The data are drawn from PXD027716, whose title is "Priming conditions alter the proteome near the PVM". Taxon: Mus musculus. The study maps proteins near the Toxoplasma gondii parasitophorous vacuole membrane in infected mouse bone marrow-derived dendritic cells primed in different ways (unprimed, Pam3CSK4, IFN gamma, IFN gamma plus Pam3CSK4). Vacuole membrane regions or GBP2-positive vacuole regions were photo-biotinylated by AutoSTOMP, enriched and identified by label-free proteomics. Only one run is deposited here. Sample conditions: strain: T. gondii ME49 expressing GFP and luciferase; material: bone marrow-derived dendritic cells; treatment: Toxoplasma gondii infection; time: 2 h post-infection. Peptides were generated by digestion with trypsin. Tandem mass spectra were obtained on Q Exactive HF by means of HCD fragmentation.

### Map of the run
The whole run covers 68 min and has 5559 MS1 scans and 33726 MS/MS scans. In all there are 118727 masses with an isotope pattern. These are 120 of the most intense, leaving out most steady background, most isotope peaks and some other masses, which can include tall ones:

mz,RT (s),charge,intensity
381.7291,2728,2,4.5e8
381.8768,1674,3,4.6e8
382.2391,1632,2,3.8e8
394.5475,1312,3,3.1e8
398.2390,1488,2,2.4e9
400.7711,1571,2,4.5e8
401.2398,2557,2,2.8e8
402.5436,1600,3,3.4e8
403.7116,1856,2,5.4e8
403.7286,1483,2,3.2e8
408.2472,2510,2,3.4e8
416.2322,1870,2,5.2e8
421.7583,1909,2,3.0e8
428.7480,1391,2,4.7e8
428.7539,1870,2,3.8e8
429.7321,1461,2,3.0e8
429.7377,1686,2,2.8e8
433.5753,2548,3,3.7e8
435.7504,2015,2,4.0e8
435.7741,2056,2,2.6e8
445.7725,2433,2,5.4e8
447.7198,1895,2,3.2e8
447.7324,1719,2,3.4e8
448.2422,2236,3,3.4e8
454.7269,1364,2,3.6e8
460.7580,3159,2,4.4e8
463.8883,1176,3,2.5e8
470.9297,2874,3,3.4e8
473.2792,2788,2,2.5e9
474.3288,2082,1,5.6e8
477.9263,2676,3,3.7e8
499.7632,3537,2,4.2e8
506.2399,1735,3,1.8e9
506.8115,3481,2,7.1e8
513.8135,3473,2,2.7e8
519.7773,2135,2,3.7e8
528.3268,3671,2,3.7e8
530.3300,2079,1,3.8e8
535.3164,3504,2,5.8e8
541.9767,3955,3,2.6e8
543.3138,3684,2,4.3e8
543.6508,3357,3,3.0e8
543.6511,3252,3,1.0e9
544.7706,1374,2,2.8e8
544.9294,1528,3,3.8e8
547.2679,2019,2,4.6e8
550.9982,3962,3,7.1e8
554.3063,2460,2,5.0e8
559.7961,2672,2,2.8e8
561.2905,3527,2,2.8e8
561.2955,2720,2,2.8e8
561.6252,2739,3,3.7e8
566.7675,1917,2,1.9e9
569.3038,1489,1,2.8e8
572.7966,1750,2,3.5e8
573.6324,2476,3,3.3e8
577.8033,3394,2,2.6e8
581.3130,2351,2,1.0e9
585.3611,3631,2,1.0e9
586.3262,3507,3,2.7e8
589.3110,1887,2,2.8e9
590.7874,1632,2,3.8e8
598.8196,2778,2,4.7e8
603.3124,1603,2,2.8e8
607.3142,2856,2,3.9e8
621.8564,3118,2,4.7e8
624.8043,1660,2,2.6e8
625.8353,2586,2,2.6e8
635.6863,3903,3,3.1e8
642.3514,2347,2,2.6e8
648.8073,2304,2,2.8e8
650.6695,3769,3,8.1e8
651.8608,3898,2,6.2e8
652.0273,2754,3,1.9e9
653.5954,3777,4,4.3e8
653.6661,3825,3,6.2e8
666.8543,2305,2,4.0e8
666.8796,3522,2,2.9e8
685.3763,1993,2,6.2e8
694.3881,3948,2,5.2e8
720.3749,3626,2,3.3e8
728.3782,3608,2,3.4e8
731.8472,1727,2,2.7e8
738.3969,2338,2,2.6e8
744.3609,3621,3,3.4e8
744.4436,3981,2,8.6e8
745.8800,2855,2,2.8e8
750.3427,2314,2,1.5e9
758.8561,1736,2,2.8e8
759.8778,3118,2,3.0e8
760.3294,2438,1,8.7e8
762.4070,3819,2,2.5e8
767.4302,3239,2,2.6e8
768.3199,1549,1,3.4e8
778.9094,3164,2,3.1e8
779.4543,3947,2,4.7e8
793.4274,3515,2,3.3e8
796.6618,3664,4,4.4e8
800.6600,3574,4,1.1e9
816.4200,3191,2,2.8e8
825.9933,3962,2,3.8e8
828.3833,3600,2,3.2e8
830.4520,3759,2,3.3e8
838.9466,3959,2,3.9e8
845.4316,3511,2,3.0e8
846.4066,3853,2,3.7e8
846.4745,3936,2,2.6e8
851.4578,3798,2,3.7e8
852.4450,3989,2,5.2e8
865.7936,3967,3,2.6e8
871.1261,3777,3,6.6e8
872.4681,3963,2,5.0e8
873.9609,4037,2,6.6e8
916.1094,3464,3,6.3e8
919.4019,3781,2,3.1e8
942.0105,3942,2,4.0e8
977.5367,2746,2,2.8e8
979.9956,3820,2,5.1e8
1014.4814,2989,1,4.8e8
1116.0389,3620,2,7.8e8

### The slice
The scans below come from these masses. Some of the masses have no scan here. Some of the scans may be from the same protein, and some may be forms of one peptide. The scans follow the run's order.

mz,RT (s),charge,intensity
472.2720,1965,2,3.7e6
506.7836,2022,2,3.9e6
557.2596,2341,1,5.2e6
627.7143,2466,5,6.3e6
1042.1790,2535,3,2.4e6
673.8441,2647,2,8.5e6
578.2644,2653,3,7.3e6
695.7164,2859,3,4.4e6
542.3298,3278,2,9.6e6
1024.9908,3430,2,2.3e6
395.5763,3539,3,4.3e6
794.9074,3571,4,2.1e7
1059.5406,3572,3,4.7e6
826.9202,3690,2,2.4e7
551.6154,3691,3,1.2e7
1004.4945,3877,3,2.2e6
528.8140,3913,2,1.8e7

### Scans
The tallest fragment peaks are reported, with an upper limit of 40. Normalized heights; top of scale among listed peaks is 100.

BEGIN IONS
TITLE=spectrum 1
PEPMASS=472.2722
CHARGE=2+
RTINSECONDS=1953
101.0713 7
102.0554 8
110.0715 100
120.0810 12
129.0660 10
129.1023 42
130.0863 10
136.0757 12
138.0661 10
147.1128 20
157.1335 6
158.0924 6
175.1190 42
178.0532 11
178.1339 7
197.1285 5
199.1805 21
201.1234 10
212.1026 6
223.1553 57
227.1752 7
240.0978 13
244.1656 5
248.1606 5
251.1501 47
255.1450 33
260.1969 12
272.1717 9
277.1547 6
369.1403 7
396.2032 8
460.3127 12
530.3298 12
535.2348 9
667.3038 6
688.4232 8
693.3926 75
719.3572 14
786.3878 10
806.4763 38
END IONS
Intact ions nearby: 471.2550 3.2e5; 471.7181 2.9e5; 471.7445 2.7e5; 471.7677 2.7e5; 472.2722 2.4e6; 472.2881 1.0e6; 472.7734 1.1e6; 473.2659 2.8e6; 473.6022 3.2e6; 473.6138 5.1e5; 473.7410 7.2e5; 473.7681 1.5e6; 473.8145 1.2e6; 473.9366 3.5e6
Suggested sequence: HLYILER
How sure: very strong, 99%
Protein: [F-actin]-monooxygenase MICAL1 (Mical1, Q8VDP3)
Ions assigned:
- 102.0554: imm. E
- 110.0715: imm. H
- 136.0757: imm. Y
- 158.0924: y1-NH3+
- 175.1190: y1+
- 199.1805: IL-CO internal
- 223.1553: a2+
- 227.1752: IL internal
- 251.1501: b2+
- 255.1450: b4-H2O++
- 277.1547: LY internal
- 396.2032: b3-H2O+
- 530.3298: y4+
- 693.3926: y5+
- 806.4763: y6+

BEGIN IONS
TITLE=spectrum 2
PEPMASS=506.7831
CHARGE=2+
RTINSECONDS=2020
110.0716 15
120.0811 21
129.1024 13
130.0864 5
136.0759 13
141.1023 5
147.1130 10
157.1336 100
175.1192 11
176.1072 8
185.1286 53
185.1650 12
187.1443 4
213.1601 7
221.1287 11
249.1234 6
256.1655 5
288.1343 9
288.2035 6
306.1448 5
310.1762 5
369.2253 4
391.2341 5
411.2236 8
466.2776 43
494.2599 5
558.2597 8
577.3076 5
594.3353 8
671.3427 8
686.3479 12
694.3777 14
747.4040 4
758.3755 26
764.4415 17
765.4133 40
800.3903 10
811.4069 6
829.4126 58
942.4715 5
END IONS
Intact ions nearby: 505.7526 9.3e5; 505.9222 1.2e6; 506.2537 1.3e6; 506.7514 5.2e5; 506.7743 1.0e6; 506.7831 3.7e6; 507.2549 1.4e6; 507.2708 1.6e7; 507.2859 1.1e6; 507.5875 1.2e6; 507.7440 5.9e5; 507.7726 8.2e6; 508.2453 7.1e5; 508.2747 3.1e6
Suggested sequence: FTGLQPPPR
How sure: very strong, 99%
Protein: [F-actin]-monooxygenase MICAL1 (Mical1, Q8VDP3)
Ions assigned:
- 120.0811: imm. F
- 175.1192: y1+
- 221.1287: a2+
- 249.1234: b2+
- 288.1343: b3-H2O+
- 306.1448: b3+
- 369.2253: y3+
- 466.2776: y4+
- 577.3076: y5-NH3+
- 594.3353: y5+
- 764.4415: y7+

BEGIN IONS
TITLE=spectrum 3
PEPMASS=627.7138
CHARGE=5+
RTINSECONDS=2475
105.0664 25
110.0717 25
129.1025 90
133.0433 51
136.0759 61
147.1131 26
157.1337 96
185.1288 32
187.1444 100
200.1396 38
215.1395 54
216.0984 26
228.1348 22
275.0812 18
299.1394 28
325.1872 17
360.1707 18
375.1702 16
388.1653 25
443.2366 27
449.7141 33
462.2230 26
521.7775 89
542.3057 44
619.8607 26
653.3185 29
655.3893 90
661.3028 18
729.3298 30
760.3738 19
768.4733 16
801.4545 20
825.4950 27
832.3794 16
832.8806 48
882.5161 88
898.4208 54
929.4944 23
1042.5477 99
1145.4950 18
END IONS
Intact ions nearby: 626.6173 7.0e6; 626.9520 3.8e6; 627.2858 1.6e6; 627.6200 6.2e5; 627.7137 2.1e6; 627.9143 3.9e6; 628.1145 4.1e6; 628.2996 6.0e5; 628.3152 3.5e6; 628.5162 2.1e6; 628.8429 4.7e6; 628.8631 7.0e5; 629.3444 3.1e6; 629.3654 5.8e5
Suggested sequence: ALSDHHVYLEGTLLKPN[Deamidated]M[Oxidation]VTPGHAC[Carbamidomethyl]TQK
How sure: moderate, 75%
Other candidates: ALSDHHVYLEGTLLKP[Oxidation]N[Deamidated]MVTPGHAC[Carbamidomethyl]TQK - very weak, 10%
Protein: Fructose-bisphosphate aldolase A (Aldoa, P05064)
Ions assigned for the first candidate:
- 110.0717: imm. H
- 129.1025: y1-H2O+
- 133.0433: imm. C(cam)
- 136.0759: imm. Y
- 147.1131: y1+
- 157.1337: a2+
- 185.1288: b2+
- 449.7141: y8++
- 462.2230: b8++
- 653.3185: b12-H2O++
- 661.3028: b6+
- 729.3298: y13++
- 760.3738: b7+
- 898.4208: y8+

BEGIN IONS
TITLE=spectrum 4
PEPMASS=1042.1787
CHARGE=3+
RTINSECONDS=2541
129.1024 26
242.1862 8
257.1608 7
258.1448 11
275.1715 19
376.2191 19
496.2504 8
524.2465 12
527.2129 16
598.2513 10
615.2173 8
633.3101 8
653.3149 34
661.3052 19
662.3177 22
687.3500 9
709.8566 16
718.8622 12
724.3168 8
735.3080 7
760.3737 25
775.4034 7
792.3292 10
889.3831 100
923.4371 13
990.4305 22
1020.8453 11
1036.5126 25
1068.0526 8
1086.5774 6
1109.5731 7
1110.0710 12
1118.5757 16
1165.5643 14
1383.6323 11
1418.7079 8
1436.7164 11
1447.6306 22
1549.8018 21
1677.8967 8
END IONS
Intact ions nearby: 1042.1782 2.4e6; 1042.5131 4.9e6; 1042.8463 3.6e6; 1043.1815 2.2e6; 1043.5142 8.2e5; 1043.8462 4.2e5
Suggested sequence: ALSDHHVYLEGTLLKPNM[Oxidation]VTPGHAC[Trioxidation]TQK
How sure: moderate, 75%
Other candidates: ALSDHHVYLEGTLLKP[Oxidation]NMVTPGHAC[Trioxidation]TQK - very weak, 15%
Protein: Fructose-bisphosphate aldolase A (Aldoa, P05064)
Ions assigned for the first candidate:
- 129.1024: y1-H2O+
- 242.1862: LK internal
- 257.1608: y2-H2O+
- 258.1448: y2-NH3+
- 275.1715: y2+
- 376.2191: y3+
- 496.2504: a5+
- 524.2465: b5+
- 527.2129: y4+
- 598.2513: y5+
- 615.2173: PGHAC[Trioxidation]T internal
- 633.3101: a6+
- 653.3149: b12-H2O++
- 661.3052: b6+
- 662.3177: b12++
- 709.8566: b13-H2O++
- 718.8622: b13++
- 724.3168: y13++
- 735.3080: y6+
- 760.3737: b7+
- 775.4034: b14++
- 792.3292: y7+
- 889.3831: y8+
- 923.4371: b8+
- 990.4305: y9+
- 1020.8453: prec-CH4SO+++
- 1036.5126: b9+
- 1068.0526: b19++
- 1109.5731: b20-H2O++
- 1110.0710: b20-NH3++
- 1118.5757: b20++
- 1165.5643: b10+
- 1383.6323: y13-CH4SO+
- 1418.7079: b13-H2O+
- 1436.7164: b13+
- 1447.6306: y13+
- 1549.8018: b14+
- 1677.8967: b15+

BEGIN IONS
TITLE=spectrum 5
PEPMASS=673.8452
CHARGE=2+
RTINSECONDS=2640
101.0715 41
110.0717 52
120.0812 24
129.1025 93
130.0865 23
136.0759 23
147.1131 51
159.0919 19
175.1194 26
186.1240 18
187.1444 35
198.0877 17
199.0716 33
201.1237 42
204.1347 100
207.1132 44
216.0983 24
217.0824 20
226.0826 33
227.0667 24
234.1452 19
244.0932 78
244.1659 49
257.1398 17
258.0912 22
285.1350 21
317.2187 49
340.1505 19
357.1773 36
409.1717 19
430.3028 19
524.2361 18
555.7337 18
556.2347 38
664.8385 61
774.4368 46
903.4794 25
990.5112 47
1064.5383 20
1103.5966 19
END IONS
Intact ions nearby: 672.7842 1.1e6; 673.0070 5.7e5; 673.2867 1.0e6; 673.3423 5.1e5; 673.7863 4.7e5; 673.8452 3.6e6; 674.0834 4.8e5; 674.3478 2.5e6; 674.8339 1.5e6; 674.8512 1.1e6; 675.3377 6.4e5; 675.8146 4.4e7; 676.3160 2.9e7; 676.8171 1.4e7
Suggested sequence: QDLSETDQLLGK
How sure: very strong, 99%
Protein: [F-actin]-monooxygenase MICAL1 (Mical1, Q8VDP3)
Ions assigned:
- 101.0715: a1+
- 129.1025: y1-H2O+
- 130.0865: y1-NH3+
- 147.1131: y1+
- 186.1240: y2-H2O+
- 199.0716: SE-H2O internal
- 201.1237: LS internal
- 204.1347: y2+
- 216.0983: a2+
- 217.0824: SE internal
- 226.0826: b2-H2O+
- 227.0667: b2-NH3+
- 244.0932: b2+
- 317.2187: y3+
- 340.1505: b3-NH3+
- 357.1773: b3+
- 430.3028: y4+
- 664.8385: prec-H2O++
- 774.4368: y7+
- 903.4794: y8+
- 990.5112: y9+
- 1103.5966: y10+

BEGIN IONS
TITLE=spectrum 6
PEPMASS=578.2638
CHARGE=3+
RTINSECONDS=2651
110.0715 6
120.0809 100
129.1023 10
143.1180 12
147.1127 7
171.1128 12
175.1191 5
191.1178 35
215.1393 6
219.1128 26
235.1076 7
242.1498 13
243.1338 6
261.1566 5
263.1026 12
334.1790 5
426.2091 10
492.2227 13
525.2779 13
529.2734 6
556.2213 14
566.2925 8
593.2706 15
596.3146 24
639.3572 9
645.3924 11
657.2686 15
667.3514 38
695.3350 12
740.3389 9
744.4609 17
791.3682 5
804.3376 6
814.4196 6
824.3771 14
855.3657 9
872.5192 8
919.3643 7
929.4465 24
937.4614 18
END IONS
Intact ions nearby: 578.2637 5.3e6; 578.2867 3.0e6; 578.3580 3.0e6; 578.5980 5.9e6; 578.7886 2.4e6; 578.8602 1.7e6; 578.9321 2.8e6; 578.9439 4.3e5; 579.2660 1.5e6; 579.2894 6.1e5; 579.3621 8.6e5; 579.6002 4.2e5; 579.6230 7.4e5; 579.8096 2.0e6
Suggested sequence: GRPDVAAFDFTSM[Oxidation]M[Oxidation]R
How sure: very strong, 99%
Protein: [F-actin]-monooxygenase MICAL1 (Mical1, Q8VDP3)
Ions assigned:
- 120.0809: imm. F
- 143.1180: VA-CO internal
- 171.1128: VA internal
- 175.1191: y1+
- 235.1076: FD-CO internal
- 242.1498: VAA internal
- 263.1026: FD internal
- 334.1790: b7++
- 426.2091: b4+
- 492.2227: y4-CH4SO+
- 525.2779: b5+
- 556.2213: y4+
- 593.2706: y5-CH4SO+
- 596.3146: b6+
- 639.3572: a7+
- 657.2686: y5+
- 667.3514: b7+
- 740.3389: y6-CH4SO+
- 804.3376: y6+
- 814.4196: b8+
- 855.3657: y7-CH4SO+
- 919.3643: y7+
- 929.4465: b9+
Looks chimeric with: AFLEEGFTNK [z=2] - y1+ 147.1127, b2+ 219.1128, y2+ 261.1566, y5+ 566.2925, y6+ 695.3350, y7+ 824.3771, y8+ 937.4614

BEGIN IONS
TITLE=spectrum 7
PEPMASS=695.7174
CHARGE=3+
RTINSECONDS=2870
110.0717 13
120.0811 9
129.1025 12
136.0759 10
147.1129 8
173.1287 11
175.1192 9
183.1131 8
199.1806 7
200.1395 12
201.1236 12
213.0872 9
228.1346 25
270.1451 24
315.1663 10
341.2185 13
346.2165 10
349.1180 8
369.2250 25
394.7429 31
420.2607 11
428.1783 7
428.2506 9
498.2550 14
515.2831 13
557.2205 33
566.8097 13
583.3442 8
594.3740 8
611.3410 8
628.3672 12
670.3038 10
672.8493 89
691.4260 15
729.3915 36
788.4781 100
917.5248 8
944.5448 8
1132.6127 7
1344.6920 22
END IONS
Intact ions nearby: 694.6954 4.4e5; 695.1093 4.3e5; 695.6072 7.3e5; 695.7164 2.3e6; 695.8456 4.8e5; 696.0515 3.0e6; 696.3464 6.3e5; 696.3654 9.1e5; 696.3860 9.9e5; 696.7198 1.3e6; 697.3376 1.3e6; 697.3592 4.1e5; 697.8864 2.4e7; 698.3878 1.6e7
Suggested sequence: LSSLNIIPDSGAEPPPKPPR
How sure: very strong, 99%
Protein: [F-actin]-monooxygenase MICAL1 (Mical1, Q8VDP3)
Ions assigned:
- 173.1287: a2+
- 175.1192: y1+
- 183.1131: b2-H2O+
- 200.1395: LN-CO internal
- 201.1236: b2+
- 213.0872: PD internal
- 228.1346: LN internal
- 270.1451: b3-H2O+
- 315.1663: SLN internal
- 341.2185: LNI internal
- 346.2165: y6++
- 369.2250: y3+
- 394.7429: y7++
- 420.2607: PPPK internal
- 428.1783: PDSGA internal
- 428.2506: SLNI internal
- 498.2550: b5-NH3+
- 515.2831: b5+
- 557.2205: PDSGAE internal
- 566.8097: y11++
- 594.3740: y5+
- 611.3410: b6-NH3+
- 628.3672: b6+
- 672.8493: y13++
- 691.4260: y6+
- 729.3915: y14++
- 788.4781: y7+
- 917.5248: y8+
- 1132.6127: y11+
- 1344.6920: y13+

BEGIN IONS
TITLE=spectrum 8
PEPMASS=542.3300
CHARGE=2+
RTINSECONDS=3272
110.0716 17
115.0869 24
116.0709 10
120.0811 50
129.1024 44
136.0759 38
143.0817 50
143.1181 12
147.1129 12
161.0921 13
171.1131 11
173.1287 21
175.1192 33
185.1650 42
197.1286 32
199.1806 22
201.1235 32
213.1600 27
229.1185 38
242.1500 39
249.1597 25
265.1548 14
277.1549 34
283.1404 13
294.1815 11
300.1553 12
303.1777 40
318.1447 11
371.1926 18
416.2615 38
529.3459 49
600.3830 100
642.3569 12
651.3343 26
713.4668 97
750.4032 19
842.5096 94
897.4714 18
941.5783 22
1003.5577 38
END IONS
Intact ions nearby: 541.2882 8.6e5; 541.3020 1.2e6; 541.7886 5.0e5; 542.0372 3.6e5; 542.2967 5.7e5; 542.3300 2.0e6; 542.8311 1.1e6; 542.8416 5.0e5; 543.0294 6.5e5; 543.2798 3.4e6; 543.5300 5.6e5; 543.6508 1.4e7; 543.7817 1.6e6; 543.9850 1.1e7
Suggested sequence: AAVELALLGAR
How sure: very strong, 99%
Protein: [F-actin]-monooxygenase MICAL1 (Mical1, Q8VDP3)
Ions assigned:
- 115.0869: a2+
- 143.0817: b2+
- 143.1181: AV-CO internal
- 171.1131: AV internal
- 175.1192: y1+
- 201.1235: VE-CO internal
- 229.1185: VE internal
- 242.1500: b3+
- 300.1553: AVE internal
- 303.1777: y3+
- 371.1926: b4+
- 416.2615: y4+
- 529.3459: y5+
- 600.3830: y6+
- 713.4668: y7+
- 842.5096: y8+
- 941.5783: y9+

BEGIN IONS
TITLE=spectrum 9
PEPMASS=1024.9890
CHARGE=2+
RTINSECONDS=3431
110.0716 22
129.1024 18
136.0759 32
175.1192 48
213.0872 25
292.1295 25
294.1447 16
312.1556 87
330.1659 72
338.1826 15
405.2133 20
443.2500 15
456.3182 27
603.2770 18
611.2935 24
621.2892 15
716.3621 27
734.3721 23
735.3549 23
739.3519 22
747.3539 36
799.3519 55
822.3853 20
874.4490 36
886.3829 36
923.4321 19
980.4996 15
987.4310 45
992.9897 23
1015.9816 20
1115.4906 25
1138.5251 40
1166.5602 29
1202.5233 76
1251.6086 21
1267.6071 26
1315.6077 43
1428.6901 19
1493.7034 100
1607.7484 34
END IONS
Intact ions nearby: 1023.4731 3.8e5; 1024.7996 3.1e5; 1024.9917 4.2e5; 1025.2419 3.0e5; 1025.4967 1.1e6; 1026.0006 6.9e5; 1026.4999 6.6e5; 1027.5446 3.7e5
Suggested sequence: ESLYQLLSQTSPENM[Oxidation]HR
How sure: very strong, 99%
Protein: [F-actin]-monooxygenase MICAL1 (Mical1, Q8VDP3)
Ions assigned:
- 110.0716: imm. H
- 136.0759: imm. Y
- 175.1192: y1+
- 292.1295: YQ internal
- 312.1556: b3-H2O+
- 330.1659: b3+
- 405.2133: LYQ internal
- 603.2770: b5-H2O+
- 621.2892: b5+
- 716.3621: b6-H2O+
- 734.3721: b6+
- 735.3549: y6-CH4SO+
- 799.3519: y6+
- 822.3853: y7-CH4SO+
- 886.3829: y7+
- 923.4321: y8-CH4SO+
- 987.4310: y8+
- 992.9897: prec-CH4SO++
- 1015.9816: prec-H2O++
- 1115.4906: y9+
- 1138.5251: y10-CH4SO+
- 1202.5233: y10+
- 1251.6086: y11-CH4SO+
- 1315.6077: y11+
- 1428.6901: y12+

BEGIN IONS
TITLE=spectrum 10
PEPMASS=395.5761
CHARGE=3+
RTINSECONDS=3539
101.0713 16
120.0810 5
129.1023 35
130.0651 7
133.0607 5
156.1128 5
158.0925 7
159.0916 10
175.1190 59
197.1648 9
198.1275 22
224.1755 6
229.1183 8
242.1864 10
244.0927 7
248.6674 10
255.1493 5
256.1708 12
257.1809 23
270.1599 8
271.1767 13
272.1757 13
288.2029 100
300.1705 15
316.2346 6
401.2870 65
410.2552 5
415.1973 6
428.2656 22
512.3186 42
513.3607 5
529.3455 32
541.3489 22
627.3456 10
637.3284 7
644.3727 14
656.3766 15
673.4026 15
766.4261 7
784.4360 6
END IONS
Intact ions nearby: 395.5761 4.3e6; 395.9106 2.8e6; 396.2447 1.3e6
Suggested sequence: KLWLDQLLR
How sure: very strong, 99%
Protein: [F-actin]-monooxygenase MICAL1 (Mical1, Q8VDP3)
Ions assigned:
- 101.0713: imm. Q
- 158.0925: y1-NH3+
- 159.0916: imm. W
- 175.1190: y1+
- 224.1755: b2-H2O+
- 229.1183: LD internal
- 242.1864: b2+
- 244.0927: DQ internal
- 271.1767: b4++
- 272.1757: LW-CO internal
- 288.2029: y2+
- 300.1705: LW internal
- 401.2870: y3+
- 410.2552: b3-H2O+
- 415.1973: WLD internal
- 428.2656: b3+
- 512.3186: y4-NH3+
- 529.3455: y4+
- 541.3489: b4+
- 627.3456: y5-NH3+
- 644.3727: y5+
- 656.3766: b5+
- 766.4261: b6-H2O+
- 784.4360: b6+

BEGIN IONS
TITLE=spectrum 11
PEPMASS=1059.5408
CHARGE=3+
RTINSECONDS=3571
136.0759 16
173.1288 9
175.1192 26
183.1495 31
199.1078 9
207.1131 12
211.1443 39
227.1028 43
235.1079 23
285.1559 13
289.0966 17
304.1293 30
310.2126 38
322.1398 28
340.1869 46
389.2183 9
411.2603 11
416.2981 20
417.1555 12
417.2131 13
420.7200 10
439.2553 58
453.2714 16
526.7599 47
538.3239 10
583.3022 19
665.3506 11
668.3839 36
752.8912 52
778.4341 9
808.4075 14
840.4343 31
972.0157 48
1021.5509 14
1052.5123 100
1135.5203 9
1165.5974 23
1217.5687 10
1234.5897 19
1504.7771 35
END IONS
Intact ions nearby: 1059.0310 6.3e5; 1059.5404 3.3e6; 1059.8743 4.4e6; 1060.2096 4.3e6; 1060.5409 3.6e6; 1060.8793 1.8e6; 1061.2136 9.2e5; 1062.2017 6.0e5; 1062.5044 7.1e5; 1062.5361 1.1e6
Suggested sequence: YASIC[Carbamidomethyl]QQNGIVPIVEPEILPDGDHDLKR
How sure: strong, 90%
Protein: Fructose-bisphosphate aldolase A (Aldoa, P05064) (or a close relative)
Ions assigned:
- 136.0759: imm. Y
- 175.1192: y1+
- 183.1495: PI-CO internal
- 199.1078: EP-CO internal
- 207.1131: a2+
- 211.1443: PI internal
- 227.1028: EP internal
- 235.1079: b2+
- 285.1559: NGI internal
- 289.0966: C[Carbamidomethyl]Q internal
- 304.1293: b3-H2O+
- 310.2126: IVP internal
- 322.1398: b3+
- 340.1869: PEI internal
- 416.2981: y3+
- 417.1555: C[Carbamidomethyl]QQ internal
- 417.2131: b4-H2O+
- 420.7200: y7++
- 439.2553: PIVE internal
- 453.2714: PEIL internal
- 526.7599: y9++
- 583.3022: y10++
- 665.3506: PIVEPE internal
- 668.3839: y5+
- 752.8912: y13++
- 808.4075: y14-H2O++
- 840.4343: y7+
- 972.0157: y17++
- 1021.5509: y18++
- 1052.5123: y9+
- 1135.5203: b10+
- 1165.5974: y10+
- 1217.5687: b11-NH3+
- 1234.5897: b11+
- 1504.7771: y13+

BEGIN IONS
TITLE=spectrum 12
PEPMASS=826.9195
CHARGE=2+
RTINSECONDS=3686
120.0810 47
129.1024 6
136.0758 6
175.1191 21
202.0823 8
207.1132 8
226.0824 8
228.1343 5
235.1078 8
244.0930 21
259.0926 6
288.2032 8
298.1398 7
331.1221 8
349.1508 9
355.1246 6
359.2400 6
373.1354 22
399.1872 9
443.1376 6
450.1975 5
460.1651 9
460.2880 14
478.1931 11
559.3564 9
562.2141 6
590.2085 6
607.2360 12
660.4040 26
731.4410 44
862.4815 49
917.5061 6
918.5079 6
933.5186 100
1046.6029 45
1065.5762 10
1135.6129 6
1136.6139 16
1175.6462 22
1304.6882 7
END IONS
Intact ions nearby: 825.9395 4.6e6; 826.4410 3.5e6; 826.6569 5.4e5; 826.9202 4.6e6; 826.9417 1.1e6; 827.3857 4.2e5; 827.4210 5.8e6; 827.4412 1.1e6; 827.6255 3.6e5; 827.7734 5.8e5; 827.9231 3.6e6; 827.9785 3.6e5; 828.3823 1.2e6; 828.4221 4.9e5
Suggested sequence: FSNEEIAMATVTALR
How sure: very strong, 99%
Protein: Fructose-bisphosphate aldolase A (Aldoa, P05064)
Ions assigned:
- 120.0810: imm. F
- 175.1191: y1+
- 202.0823: SN internal
- 207.1132: a2+
- 226.0824: NE-H2O internal
- 235.1078: b2+
- 244.0930: NE internal
- 259.0926: EE internal
- 288.2032: y2+
- 331.1221: SNE internal
- 349.1508: b3+
- 355.1246: NEE-H2O internal
- 359.2400: y3+
- 373.1354: NEE internal
- 450.1975: a4+
- 460.1651: SNEE internal
- 460.2880: y4+
- 478.1931: b4+
- 559.3564: y5+
- 590.2085: b5-NH3+
- 607.2360: b5+
- 660.4040: y6+
- 731.4410: y7+
- 862.4815: y8+
- 933.5186: y9+
- 1046.6029: y10+
- 1175.6462: y11+
- 1304.6882: y12+

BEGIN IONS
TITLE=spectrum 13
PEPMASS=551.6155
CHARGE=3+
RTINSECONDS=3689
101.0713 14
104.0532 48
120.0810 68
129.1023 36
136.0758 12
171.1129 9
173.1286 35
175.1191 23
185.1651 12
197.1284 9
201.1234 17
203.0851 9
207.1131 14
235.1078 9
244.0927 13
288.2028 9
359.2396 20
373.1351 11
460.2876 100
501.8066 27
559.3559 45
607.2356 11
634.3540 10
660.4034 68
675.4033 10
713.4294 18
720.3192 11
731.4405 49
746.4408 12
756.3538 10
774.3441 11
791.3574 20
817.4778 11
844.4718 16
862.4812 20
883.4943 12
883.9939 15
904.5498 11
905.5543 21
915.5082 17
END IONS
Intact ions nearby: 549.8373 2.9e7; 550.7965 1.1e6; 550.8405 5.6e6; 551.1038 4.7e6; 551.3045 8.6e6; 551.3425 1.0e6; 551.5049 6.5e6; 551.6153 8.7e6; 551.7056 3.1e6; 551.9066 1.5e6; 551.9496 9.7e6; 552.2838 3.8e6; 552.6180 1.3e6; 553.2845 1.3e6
Same neutral mass as scan 12, at another charge and at about the same time. The peaks in common include scan 12's y1+, y2+, y3+, y4+, y5+, y6+, y7+ and y8+.
Suggested sequence: FSNEEIAMATVTALR
How sure: very strong, 99%
Protein: Fructose-bisphosphate aldolase A (Aldoa, P05064)
Ions assigned:
- 104.0532: imm. M
- 120.0810: imm. F
- 173.1286: TV-CO internal
- 175.1191: y1+
- 201.1234: TV internal
- 203.0851: AM internal
- 207.1131: a2+
- 235.1078: b2+
- 244.0927: NE internal
- 288.2028: y2+
- 359.2396: y3+
- 373.1351: NEE internal
- 460.2876: y4+
- 559.3559: y5+
- 607.2356: b5+
- 660.4034: y6+
- 713.4294: y7-H2O+
- 720.3192: b6+
- 731.4405: y7+
- 791.3574: b7+
- 844.4718: y8-H2O+
- 862.4812: y8+
- 915.5082: y9-H2O+

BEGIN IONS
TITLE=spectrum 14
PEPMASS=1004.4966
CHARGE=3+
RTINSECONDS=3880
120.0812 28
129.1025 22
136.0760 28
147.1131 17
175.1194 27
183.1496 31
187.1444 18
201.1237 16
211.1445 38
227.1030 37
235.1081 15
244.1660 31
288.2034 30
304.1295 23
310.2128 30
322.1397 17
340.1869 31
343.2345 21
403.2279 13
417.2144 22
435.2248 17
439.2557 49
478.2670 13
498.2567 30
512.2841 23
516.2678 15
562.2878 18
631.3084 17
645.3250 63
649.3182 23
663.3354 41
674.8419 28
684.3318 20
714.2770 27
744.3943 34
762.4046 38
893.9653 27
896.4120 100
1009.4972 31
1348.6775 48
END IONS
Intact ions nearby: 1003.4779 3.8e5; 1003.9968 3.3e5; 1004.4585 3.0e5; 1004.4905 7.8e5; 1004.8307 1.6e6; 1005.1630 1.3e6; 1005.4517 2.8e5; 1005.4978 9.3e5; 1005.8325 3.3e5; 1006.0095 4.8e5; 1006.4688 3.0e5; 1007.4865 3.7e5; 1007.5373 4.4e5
Suggested sequence: YASIC[Trioxidation]QQNGIVPIVEPEILPDGDHDLK
How sure: weak, 40%
Protein: Fructose-bisphosphate aldolase A (Aldoa, P05064) (or a close relative), if the peptide is right
Ions assigned:
- 129.1025: y1-H2O+
- 136.0760: imm. Y
- 147.1131: y1+
- 235.1081: b2+
- 304.1295: b3-H2O+
- 310.2128: IVP internal
- 322.1397: b3+
- 340.1869: PEI internal
- 417.2144: b4-H2O+
- 435.2248: b4+
- 439.2557: PIVE internal
- 512.2841: y4+
- 674.8419: y12++
- 684.3318: y6+
- 714.2770: b6+
- 893.9653: y16++
- 896.4120: y8+
- 1009.4972: y9+
- 1348.6775: y12+

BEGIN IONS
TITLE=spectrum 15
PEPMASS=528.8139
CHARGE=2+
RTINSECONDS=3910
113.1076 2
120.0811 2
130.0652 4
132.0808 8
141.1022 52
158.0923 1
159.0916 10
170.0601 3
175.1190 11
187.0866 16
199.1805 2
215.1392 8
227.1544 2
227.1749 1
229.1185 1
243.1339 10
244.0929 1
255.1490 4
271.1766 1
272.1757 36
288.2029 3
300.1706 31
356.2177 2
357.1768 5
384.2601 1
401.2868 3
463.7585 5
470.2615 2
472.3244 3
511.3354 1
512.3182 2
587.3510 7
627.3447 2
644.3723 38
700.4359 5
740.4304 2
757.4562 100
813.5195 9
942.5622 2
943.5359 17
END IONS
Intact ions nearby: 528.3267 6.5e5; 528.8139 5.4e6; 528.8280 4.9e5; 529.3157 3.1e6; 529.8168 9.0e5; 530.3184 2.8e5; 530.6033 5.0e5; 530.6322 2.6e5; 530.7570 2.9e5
Against scan 10, this peptide measures about 128.09 Da lighter. Recurring here: scan 10's y1+, y2+, y3+ and y5+. Shifted by that mass: scan 10's b3+ to 300.1706 (b2+ here).
Suggested sequence: LWLDQLLR
How sure: very strong, 99%
Protein: [F-actin]-monooxygenase MICAL1 (Mical1, Q8VDP3)
Ions assigned:
- 158.0923: y1-NH3+
- 159.0916: imm. W
- 175.1190: y1+
- 199.1805: LL-CO internal
- 227.1749: LL internal
- 229.1185: LD internal
- 244.0929: DQ internal
- 271.1766: y2-NH3+
- 272.1757: a2+
- 288.2029: y2+
- 300.1706: b2+
- 357.1768: LDQ internal
- 384.2601: y3-NH3+
- 401.2868: y3+
- 463.7585: y7-NH3++
- 470.2615: LDQL internal
- 511.3354: y4-H2O+
- 512.3182: y4-NH3+
- 627.3447: y5-NH3+
- 644.3723: y5+
- 740.4304: y6-NH3+
- 757.4562: y6+
- 943.5359: y7+

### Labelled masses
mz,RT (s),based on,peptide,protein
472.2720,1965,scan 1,HLYILER,Mical1
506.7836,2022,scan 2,FTGLQPPPR,Mical1
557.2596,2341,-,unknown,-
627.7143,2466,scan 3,ALSDHHVYLEGTLLKPN[Deamidated]M[Oxidation]VTPGHAC[Carbamidomethyl]TQK (site uncertain),Aldoa
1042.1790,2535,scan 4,ALSDHHVYLEGTLLKPNM[Oxidation]VTPGHAC[Trioxidation]TQK (site uncertain),Aldoa
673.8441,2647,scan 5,QDLSETDQLLGK,Mical1
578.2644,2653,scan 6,GRPDVAAFDFTSM[Oxidation]M[Oxidation]R,Mical1
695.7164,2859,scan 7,LSSLNIIPDSGAEPPPKPPR,Mical1
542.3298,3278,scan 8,AAVELALLGAR,Mical1
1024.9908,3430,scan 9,ESLYQLLSQTSPENM[Oxidation]HR,Mical1
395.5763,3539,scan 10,KLWLDQLLR,Mical1
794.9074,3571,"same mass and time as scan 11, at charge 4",YASIC[Carbamidomethyl]QQNGIVPIVEPEILPDGDHDLKR,Aldoa (or a close relative)
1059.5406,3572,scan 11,YASIC[Carbamidomethyl]QQNGIVPIVEPEILPDGDHDLKR,Aldoa (or a close relative)
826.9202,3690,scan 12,FSNEEIAMATVTALR,Aldoa
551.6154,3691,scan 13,FSNEEIAMATVTALR,Aldoa
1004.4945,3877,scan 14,YASIC[Trioxidation]QQNGIVPIVEPEILPDGDHDLK (only a guess),"Aldoa (or a close relative), if the peptide is right"
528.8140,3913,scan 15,LWLDQLLR,Mical1

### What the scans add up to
- Scans 1, 2, 5, 6, 7, 8, 9, 10 and 15: 9 peptides of [F-actin]-monooxygenase MICAL1 (Mical1, Q8VDP3). These scans cover residues 99-109, 181-189, 311-322, 357-371, 437-453, 689-695, 800-819 and 955-963 of its 1048 residues.
- Scans 3, 4, 11, 12 and 13: 3 peptides of Fructose-bisphosphate aldolase A (Aldoa, P05064). These scans cover residues 174-201 and 216-258 of its 364 residues. 1 of the peptides could also come from a close relative. Scan 14 may belong here too.